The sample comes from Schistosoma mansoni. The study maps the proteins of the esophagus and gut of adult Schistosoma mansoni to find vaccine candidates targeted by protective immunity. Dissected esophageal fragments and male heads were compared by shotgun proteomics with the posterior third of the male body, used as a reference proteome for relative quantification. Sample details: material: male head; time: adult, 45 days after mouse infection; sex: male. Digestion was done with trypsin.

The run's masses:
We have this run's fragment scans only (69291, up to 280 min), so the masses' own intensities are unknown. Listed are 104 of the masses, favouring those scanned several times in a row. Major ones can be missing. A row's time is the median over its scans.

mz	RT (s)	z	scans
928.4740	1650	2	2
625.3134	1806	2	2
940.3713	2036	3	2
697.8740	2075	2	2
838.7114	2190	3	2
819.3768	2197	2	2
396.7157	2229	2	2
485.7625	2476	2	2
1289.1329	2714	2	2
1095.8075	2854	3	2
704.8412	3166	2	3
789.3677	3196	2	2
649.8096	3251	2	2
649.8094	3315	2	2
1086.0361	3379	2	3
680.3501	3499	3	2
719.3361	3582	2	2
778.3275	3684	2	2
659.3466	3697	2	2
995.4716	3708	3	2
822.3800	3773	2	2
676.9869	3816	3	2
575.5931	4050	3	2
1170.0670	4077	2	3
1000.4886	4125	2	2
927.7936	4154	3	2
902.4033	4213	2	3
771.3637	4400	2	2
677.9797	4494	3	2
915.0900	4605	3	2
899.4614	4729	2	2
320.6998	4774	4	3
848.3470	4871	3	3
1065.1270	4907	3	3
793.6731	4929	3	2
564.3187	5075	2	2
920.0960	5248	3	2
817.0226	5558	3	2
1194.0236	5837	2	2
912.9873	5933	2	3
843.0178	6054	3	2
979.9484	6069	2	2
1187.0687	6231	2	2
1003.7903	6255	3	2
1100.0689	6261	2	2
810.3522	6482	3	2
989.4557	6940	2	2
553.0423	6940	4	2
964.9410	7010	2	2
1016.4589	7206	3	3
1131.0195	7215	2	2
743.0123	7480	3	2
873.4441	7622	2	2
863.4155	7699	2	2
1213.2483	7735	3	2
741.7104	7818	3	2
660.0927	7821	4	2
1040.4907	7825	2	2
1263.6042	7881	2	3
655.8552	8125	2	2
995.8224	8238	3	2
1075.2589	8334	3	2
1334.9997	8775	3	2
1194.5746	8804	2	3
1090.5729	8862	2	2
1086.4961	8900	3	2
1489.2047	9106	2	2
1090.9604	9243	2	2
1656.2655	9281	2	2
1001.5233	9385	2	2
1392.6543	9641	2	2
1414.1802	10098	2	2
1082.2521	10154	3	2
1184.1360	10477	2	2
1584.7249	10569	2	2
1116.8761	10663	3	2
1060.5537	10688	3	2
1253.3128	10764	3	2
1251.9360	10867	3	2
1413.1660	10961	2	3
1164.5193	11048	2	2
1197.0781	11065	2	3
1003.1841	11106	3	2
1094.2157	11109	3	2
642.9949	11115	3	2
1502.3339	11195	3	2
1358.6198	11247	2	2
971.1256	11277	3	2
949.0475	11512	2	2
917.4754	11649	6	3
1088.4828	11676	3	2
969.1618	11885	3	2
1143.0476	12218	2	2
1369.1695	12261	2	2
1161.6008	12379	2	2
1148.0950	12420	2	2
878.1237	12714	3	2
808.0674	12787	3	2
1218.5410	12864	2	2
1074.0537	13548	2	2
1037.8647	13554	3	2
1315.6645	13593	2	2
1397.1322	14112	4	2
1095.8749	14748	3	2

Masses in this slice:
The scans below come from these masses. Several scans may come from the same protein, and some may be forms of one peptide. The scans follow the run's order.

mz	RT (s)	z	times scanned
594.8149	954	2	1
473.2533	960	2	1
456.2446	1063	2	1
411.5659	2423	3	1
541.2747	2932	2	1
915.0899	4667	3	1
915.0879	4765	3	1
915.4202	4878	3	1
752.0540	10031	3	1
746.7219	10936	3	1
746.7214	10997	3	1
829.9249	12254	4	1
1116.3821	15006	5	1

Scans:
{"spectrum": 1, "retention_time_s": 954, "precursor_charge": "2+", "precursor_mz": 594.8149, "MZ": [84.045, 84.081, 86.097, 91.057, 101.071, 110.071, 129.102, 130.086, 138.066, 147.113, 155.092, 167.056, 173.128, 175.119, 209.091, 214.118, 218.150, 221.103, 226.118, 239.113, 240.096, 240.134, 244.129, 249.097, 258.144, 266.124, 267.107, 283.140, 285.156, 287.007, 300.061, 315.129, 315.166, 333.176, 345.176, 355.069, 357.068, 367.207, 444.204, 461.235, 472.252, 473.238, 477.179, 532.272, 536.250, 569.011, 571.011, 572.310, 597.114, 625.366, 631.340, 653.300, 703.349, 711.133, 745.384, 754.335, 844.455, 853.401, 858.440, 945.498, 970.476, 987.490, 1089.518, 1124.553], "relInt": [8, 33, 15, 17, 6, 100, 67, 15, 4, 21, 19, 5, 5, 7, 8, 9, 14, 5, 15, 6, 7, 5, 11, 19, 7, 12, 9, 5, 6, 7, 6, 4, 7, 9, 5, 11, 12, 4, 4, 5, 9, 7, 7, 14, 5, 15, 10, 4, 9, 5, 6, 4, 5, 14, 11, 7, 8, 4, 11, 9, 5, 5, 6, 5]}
Best match: DKTVNVAQDAK
Est. probability: 0.99
Source protein: Putative tumor protein d52 (A0A3Q0KH19)
Explained peaks: 84.05 = imm. Q-NH3, 84.08 = imm. K-NH3, 101.07 = imm. Q, 129.10 = y1-H2O, 130.09 = y1-NH3, 147.11 = y1, 218.15 = y2, 226.12 = b2-H2O, 244.13 = b2, 285.16 = int(NVA), 315.13 = int(AQD), 315.17 = y3-H2O, 333.18 = y3, 345.18 = b3, 444.20 = y4-NH3, 461.24 = y4, 532.27 = y5, 631.34 = y6, 745.38 = y7, 844.46 = y8, 945.50 = y9

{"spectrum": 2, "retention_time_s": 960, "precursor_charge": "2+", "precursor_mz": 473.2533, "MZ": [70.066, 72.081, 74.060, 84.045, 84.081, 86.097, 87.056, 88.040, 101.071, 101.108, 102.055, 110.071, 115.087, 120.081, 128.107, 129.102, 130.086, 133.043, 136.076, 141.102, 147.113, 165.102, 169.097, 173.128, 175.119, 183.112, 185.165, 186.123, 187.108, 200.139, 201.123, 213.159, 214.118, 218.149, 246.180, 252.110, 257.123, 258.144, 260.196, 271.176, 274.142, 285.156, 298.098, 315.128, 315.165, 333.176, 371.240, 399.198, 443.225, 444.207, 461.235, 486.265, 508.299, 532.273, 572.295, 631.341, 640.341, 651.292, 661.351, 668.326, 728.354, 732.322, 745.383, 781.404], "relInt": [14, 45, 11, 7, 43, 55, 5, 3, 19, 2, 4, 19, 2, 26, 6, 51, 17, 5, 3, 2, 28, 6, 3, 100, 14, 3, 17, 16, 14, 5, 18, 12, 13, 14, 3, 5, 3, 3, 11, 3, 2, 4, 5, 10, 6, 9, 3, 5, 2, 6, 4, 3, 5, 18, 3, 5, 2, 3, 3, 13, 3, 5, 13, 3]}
Compared with scan 1, this peptide measures about 243.12 Da lighter. Recurring here: that scan's y1, y2, y3, y4, y5, y6 and y7.
Best match: TVNVAQDAK
Est. probability: 0.99
Source protein: Putative tumor protein d52 (A0A3Q0KH19)
Explained peaks: 72.08 = imm. V, 74.06 = a1, 84.05 = imm. Q-NH3, 84.08 = imm. K-NH3, 87.06 = imm. N, 88.04 = imm. D, 101.07 = imm. Q, 101.11 = imm. K, 129.10 = y1-H2O, 130.09 = y1-NH3, 147.11 = y1, 173.13 = a2, 183.11 = b2-H2O, 200.14 = y2-H2O, 201.12 = b2, 218.15 = y2, 285.16 = int(NVA), 315.13 = int(AQD), 315.17 = b3, 333.18 = y3, 443.23 = y4-H2O, 444.21 = y4-NH3, 461.24 = y4, 532.27 = y5, 631.34 = y6, 728.35 = b7, 745.38 = y7

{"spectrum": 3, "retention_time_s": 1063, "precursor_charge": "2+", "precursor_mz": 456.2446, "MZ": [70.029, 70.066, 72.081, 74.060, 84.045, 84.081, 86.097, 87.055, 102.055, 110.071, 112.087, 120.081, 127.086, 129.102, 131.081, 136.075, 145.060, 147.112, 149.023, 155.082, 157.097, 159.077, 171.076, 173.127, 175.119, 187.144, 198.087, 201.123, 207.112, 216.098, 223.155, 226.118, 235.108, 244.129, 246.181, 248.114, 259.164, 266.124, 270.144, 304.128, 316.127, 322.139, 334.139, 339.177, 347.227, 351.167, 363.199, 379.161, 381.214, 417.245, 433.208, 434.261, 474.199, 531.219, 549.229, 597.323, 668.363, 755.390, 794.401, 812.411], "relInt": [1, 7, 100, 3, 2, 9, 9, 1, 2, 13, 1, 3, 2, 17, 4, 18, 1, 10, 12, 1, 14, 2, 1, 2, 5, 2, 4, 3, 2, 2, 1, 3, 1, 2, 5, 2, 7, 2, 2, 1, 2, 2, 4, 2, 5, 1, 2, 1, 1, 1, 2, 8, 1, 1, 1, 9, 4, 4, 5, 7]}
Best match: VGSAYSTVK
Est. probability: 0.99
Source protein: Putative tumor protein d52 (A0A3Q0KH19)
Explained peaks: 72.08 = imm. V, 74.06 = imm. T, 84.08 = imm. K-NH3, 129.10 = a2, 131.08 = int(SA-CO), 136.08 = imm. Y, 145.06 = int(GS), 147.11 = y1, 157.10 = b2, 159.08 = int(SA), 173.13 = int(TV-CO), 198.09 = int(GSA-H2O), 201.12 = int(TV), 207.11 = int(AY-CO), 216.10 = int(GSA), 226.12 = b3-H2O, 235.11 = int(AY), 244.13 = b3, 246.18 = y2, 304.13 = int(SAY-H2O), 322.14 = int(SAY), 347.23 = y3, 379.16 = int(GSAY), 434.26 = y4, 597.32 = y5, 668.36 = y6, 755.39 = y7, 794.40 = y8-H2O, 812.41 = y8

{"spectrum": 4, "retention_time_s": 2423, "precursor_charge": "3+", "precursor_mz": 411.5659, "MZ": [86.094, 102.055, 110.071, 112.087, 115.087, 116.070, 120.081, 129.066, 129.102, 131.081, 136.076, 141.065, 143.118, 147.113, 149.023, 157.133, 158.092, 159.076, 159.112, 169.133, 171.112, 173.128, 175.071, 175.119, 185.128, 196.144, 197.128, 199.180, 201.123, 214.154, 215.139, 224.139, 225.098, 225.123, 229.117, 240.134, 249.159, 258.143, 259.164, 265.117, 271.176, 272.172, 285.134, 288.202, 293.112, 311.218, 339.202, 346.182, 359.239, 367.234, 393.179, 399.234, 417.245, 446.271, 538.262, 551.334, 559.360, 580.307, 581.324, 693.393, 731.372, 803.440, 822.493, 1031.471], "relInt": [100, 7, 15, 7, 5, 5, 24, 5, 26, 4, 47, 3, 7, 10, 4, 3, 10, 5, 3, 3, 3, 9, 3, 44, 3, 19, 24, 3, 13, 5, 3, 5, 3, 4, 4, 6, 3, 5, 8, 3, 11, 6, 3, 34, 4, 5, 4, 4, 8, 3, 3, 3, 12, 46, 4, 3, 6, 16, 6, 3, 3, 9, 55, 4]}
Best match: EKVESTISAIR
Est. probability: 0.99
Source protein: Putative tumor protein d52 (A0A3Q0KH19)
Explained peaks: 86.09 = imm. L/I, 102.06 = a1, 112.09 = imm. R-NH3, 158.09 = y1-NH3, 175.12 = y1, 240.13 = b2-H2O, 258.14 = b2, 271.18 = y2-NH3, 288.20 = y2, 339.20 = b3-H2O, 359.24 = y3, 446.27 = y4, 559.36 = y5

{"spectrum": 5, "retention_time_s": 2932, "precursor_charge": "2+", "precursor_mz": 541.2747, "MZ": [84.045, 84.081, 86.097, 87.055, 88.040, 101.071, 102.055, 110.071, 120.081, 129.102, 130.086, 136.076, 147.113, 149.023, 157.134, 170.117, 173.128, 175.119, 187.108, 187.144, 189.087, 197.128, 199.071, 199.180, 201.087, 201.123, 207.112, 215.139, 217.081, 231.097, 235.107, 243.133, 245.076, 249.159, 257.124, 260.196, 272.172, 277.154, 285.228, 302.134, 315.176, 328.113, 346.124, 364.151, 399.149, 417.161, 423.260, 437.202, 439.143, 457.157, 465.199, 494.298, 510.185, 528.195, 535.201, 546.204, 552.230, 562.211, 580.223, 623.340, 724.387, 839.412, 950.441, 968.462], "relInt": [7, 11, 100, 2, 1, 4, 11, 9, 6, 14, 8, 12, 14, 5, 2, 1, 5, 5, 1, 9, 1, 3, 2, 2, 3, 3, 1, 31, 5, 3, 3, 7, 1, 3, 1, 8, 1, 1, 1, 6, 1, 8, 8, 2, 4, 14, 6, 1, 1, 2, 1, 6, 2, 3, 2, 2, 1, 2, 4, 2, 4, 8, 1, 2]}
Best match: LEDTEAYIK
Est. probability: 0.99
Source protein: Putative tumor protein d52 (A0A3Q0KH19)
Explained peaks: 84.05 = imm. E-H2O, 84.08 = imm. K-NH3, 86.10 = imm. L/I, 88.04 = imm. D, 102.06 = imm. E, 129.10 = y1-H2O, 130.09 = y1-NH3, 136.08 = imm. Y, 147.11 = y1, 189.09 = int(DT-CO), 199.07 = int(DT-H2O), 201.09 = int(EA), 207.11 = int(AY-CO), 215.14 = a2, 217.08 = int(DT), 231.10 = int(TE), 235.11 = int(AY), 243.13 = b2, 245.08 = int(ED), 249.16 = int(YI-CO), 260.20 = y2, 277.15 = int(YI), 302.13 = int(TEA), 328.11 = int(EDT-H2O), 346.12 = int(EDT), 364.15 = int(EAY), 417.16 = int(DTEA), 423.26 = y3, 465.20 = int(TEAY), 494.30 = y4, 623.34 = y5, 724.39 = y6, 839.41 = y7, 950.44 = y8-H2O, 968.46 = y8

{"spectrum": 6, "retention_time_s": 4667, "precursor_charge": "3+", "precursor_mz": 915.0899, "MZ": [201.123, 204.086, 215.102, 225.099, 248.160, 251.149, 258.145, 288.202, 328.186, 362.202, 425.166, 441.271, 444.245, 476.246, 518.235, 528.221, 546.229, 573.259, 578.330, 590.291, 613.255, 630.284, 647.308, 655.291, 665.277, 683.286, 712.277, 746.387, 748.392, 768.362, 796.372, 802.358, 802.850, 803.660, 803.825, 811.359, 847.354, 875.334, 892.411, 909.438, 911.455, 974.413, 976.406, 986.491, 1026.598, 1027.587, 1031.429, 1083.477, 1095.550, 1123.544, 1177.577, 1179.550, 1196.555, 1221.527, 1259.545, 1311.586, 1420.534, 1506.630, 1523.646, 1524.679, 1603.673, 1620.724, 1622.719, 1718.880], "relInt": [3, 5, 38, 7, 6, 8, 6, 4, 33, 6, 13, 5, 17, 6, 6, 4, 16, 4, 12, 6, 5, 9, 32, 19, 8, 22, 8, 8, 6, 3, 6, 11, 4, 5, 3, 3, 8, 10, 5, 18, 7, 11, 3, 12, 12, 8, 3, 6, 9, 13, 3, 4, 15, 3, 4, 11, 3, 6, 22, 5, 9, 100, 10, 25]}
Best match: DVIIHSTYGHPPDDGTEYVGNNNTK
Est. probability: 0.99
Source protein: Putative tumor protein d52 (A0A3Q0KH19)
Explained peaks: 215.10 = b2, 225.10 = int(HS), 248.16 = y2, 251.15 = int(IH), 328.19 = b3, 362.20 = y3, 425.17 = int(PPDD), 441.27 = b4, 476.25 = y4, 573.26 = y5-NH3, 578.33 = b5, 590.29 = y5, 630.28 = y6-NH3, 647.31 = y6, 746.39 = y7, 748.39 = b7-H2O, 802.36 = y15-NH3++, 892.41 = y8-NH3, 909.44 = y8, 911.46 = b8-H2O, 986.49 = b9, 1031.43 = y19-NH3++, 1083.48 = y20++, 1095.55 = a10, 1123.54 = b10, 1196.56 = y11, 1311.59 = y12, 1506.63 = y14-NH3, 1523.65 = y14, 1603.67 = y15-NH3, 1620.72 = y15

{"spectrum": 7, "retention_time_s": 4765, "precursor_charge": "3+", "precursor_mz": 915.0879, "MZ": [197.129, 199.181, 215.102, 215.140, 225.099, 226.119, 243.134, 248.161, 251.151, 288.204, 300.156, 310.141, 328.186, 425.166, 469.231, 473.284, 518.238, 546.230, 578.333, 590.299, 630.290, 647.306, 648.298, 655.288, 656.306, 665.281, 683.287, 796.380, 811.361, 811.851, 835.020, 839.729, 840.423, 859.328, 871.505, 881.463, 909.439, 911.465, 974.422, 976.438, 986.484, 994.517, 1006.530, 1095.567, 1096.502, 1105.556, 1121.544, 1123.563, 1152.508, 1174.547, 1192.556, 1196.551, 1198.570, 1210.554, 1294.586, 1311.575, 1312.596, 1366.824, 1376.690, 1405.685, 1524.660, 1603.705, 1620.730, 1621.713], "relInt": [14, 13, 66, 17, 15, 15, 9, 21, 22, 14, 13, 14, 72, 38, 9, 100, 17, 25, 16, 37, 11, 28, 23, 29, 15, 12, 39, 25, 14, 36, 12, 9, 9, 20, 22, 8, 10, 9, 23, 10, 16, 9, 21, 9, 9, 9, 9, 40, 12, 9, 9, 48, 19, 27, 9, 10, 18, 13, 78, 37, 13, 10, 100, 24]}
Same precursor as scan 6, but 2 min later. The peaks in common include that scan's b10, y2, y5, y6, y8, y11, y12 and y15.
Best match: DVIIHSTYGHPPDDGTEYVGNNNTK
Est. probability: 0.90
Source protein: Putative tumor protein d52 (A0A3Q0KH19)
Explained peaks: 215.10 = b2, 248.16 = y2, 310.14 = int(PPD), 328.19 = b3, 425.17 = int(PPDD), 578.33 = b5, 590.30 = y5, 630.29 = y6-NH3, 647.31 = y6, 656.31 = y12++, 909.44 = y8, 911.47 = b8-H2O, 986.48 = b9, 1105.56 = b10-H2O, 1121.54 = y10-H2O, 1123.56 = b10, 1196.55 = y11, 1311.58 = y12, 1603.71 = y15-NH3, 1620.73 = y15

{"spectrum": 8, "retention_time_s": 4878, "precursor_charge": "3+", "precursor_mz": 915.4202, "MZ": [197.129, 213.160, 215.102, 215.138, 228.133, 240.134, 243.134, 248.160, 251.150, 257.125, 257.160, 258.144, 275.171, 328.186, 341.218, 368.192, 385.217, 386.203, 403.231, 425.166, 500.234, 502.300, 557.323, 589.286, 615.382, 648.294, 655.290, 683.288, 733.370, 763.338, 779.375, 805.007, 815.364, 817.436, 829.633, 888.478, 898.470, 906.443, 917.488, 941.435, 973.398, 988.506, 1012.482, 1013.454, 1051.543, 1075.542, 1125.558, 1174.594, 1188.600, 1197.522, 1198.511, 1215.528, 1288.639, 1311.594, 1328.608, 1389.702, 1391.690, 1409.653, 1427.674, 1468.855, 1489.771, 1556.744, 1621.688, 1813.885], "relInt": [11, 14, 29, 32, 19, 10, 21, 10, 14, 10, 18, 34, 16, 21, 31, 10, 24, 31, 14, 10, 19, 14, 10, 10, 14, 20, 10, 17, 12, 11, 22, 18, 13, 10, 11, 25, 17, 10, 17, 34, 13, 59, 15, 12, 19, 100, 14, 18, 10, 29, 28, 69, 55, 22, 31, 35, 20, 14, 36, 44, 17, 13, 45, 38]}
Best match: DVIIHSTYGHPPDDGTEYVGNNN[Deamidated]TK
Est. probability: 0.20
Not ruled out: DVIIHSTYGHPPDDGTEYVGNN[Deamidated]NTK, 0.20; DVIIHSTYGHPPDDGTEYVGN[Deamidated]NNTK, 0.20; something unlisted, 0.40
Too few site-determining ions to place the modification firmly.
Source protein: Putative tumor protein d52 (A0A3Q0KH19), if the peptide is right
Explained peaks for the leading candidate: 215.10 = b2, 248.16 = y2, 328.19 = b3, 648.29 = y6, 1621.69 = y15

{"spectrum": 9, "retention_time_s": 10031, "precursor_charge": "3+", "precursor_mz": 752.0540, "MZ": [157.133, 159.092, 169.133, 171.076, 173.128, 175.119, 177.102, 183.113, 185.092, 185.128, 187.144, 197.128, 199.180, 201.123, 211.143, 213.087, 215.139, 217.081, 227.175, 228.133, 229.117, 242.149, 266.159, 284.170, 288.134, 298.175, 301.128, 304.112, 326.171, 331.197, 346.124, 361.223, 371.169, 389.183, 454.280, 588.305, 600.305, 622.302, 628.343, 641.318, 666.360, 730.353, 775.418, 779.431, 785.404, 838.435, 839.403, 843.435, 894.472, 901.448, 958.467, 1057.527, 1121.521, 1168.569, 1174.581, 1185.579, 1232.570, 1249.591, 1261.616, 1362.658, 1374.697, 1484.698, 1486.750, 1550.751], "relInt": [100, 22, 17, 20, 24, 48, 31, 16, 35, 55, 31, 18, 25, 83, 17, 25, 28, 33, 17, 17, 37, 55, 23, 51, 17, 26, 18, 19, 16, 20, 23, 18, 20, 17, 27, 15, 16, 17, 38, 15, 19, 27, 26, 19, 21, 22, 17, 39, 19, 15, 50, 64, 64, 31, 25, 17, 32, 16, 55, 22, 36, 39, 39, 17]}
Best match: ALGFTTLSTLQYDLM[Oxidation]EGIHK
Est. probability: 0.99
Source protein: Putative tumor protein d52 (A0A3Q0KH19)
Explained peaks: 157.13 = a2, 185.13 = b2, 242.15 = b3, 266.16 = y2-H2O, 284.17 = y2, 454.28 = y4, 666.36 = y6-CH4SO, 730.35 = y6, 843.44 = y7, 958.47 = y8, 1057.53 = y9-CH4SO, 1121.52 = y9, 1232.57 = y10-NH3, 1249.59 = y10, 1362.66 = y11, 1486.75 = y13-CH4SO, 1550.75 = y13

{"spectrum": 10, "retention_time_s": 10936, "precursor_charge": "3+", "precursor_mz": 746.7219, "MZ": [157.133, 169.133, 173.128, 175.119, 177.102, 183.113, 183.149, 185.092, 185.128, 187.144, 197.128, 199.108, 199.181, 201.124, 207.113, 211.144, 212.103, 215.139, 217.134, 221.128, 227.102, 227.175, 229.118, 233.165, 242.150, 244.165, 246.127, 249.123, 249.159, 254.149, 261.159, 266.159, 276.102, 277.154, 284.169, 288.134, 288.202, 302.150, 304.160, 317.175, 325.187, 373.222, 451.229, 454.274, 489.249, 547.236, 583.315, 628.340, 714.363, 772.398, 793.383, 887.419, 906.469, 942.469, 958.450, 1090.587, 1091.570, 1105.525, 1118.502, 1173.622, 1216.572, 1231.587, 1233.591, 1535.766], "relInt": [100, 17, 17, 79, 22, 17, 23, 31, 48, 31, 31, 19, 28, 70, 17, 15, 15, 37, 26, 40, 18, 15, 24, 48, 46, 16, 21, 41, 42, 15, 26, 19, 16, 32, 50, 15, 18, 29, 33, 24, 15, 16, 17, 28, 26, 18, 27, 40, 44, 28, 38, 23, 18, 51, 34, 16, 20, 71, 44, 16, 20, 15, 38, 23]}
Against scan 9, this peptide measures about 16.00 Da lighter. Recurring here: that scan's b2, b3, y2 and y4. Moved by the same mass: scan 9's y6 to 714.36, y8 to 942.47, y9 to 1105.53, y10 to 1233.59.
Best match: ALGFTTLSTLQYDLMEGIHK
Est. probability: 0.90
Source protein: Putative tumor protein d52 (A0A3Q0KH19)
Explained peaks: 157.13 = a2, 185.13 = b2, 242.15 = b3, 266.16 = y2-H2O, 284.17 = y2, 454.27 = y4, 583.32 = y5, 714.36 = y6, 942.47 = y8, 1105.53 = y9, 1216.57 = y10-NH3, 1233.59 = y10

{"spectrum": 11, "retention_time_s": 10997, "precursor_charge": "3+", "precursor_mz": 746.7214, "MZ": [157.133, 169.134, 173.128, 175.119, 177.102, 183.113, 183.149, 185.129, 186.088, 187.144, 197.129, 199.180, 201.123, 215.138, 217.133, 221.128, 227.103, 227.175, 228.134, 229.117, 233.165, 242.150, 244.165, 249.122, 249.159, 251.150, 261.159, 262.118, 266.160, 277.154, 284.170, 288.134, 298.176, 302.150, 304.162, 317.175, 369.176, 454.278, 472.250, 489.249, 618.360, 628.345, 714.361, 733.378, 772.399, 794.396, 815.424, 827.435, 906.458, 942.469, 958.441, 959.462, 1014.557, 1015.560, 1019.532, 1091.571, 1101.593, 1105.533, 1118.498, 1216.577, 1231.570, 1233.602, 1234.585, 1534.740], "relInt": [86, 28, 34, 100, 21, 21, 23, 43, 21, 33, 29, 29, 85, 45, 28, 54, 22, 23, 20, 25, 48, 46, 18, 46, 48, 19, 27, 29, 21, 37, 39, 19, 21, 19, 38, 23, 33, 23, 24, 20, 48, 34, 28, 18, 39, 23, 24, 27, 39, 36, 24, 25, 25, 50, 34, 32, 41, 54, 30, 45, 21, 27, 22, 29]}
Same precursor as scan 10. Shared peaks include that scan's b2, b3, y2, y4, y6, y8, y9 and y10.
Best match: ALGFTTLSTLQYDLMEGIHK
Est. probability: 0.99
Source protein: Putative tumor protein d52 (A0A3Q0KH19)
Explained peaks: 157.13 = a2, 185.13 = b2, 242.15 = b3, 266.16 = y2-H2O, 284.17 = y2, 454.28 = y4, 472.25 = b5-H2O, 714.36 = y6, 815.42 = y14-H2O++, 827.44 = y7, 942.47 = y8, 1105.53 = y9, 1216.58 = y10-NH3, 1233.60 = y10, 1534.74 = y13

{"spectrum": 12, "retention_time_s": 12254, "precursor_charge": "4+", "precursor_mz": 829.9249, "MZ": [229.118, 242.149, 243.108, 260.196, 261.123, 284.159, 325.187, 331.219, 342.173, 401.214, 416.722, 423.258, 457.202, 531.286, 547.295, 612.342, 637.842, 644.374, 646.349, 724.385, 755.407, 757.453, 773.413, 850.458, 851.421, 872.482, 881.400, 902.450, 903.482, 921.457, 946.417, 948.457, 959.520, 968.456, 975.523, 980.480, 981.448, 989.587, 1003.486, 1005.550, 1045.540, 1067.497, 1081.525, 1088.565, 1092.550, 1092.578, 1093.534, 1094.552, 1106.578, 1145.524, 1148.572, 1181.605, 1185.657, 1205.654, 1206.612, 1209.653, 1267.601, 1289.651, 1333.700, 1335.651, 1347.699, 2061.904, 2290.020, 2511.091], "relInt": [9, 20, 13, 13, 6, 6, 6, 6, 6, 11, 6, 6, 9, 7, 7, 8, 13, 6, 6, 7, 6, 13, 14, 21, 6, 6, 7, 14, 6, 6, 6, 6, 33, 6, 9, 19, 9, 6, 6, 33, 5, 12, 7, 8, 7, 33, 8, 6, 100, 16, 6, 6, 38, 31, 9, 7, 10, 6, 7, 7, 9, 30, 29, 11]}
Relative to scan 5, this peptide measures about 2235.14 Da heavier. Recurring here: scan 5's y2, y3, y6 and y8.
Best match: ALGFTTLSTLQYDLM[Oxidation]EGIHKLEDTEAYIK
Est. probability: 0.90
Source protein: Putative tumor protein d52 (A0A3Q0KH19)
Explained peaks: 242.15 = b3, 260.20 = y2, 423.26 = y3, 724.39 = y6, 773.41 = b8-H2O, 968.46 = y8, 1005.55 = b10, 1081.53 = y9

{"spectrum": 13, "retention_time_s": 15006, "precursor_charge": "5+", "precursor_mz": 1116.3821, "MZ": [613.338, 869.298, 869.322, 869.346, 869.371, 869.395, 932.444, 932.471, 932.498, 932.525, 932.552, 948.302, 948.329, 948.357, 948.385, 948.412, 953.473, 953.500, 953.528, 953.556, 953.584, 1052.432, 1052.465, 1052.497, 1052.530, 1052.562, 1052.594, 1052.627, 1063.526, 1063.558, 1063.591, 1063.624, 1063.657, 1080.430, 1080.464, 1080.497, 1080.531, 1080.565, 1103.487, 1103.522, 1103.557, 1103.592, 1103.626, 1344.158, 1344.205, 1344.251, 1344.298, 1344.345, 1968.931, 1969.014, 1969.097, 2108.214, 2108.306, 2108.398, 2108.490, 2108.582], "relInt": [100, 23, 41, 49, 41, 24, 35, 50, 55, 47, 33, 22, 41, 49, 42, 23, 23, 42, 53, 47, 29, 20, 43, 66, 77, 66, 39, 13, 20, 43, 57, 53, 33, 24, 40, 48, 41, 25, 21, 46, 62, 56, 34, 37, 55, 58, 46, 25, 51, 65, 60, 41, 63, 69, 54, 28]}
Best match: no reliable match

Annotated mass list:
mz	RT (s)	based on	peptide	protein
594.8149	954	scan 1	DKTVNVAQDAK	Putative tumor protein d52 (A0A3Q0KH19)
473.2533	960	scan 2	TVNVAQDAK	Putative tumor protein d52 (A0A3Q0KH19)
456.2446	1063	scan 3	VGSAYSTVK	Putative tumor protein d52 (A0A3Q0KH19)
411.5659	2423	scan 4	EKVESTISAIR	Putative tumor protein d52 (A0A3Q0KH19)
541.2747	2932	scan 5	LEDTEAYIK	Putative tumor protein d52 (A0A3Q0KH19)
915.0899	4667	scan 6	DVIIHSTYGHPPDDGTEYVGNNNTK	Putative tumor protein d52 (A0A3Q0KH19)
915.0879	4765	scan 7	DVIIHSTYGHPPDDGTEYVGNNNTK	Putative tumor protein d52 (A0A3Q0KH19)
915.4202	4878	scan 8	DVIIHSTYGHPPDDGTEYVGNNN[Deamidated]TK (only a guess)	Putative tumor protein d52 (A0A3Q0KH19), if the peptide is right
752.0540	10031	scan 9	ALGFTTLSTLQYDLM[Oxidation]EGIHK	Putative tumor protein d52 (A0A3Q0KH19)
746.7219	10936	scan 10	ALGFTTLSTLQYDLMEGIHK	Putative tumor protein d52 (A0A3Q0KH19)
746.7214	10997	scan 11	ALGFTTLSTLQYDLMEGIHK	Putative tumor protein d52 (A0A3Q0KH19)
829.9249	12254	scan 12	ALGFTTLSTLQYDLM[Oxidation]EGIHKLEDTEAYIK	Putative tumor protein d52 (A0A3Q0KH19)
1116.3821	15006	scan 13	not assigned	-

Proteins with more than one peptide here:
- Scans 1, 2, 3, 4, 5, 6, 7, 9, 10, 11 and 12: 8 peptides of Putative tumor protein d52 (A0A3Q0KH19). These scans cover residues 59-87, 97-118, 130-138 and 162-186 of its 187 residues. Scan 8 may belong here too.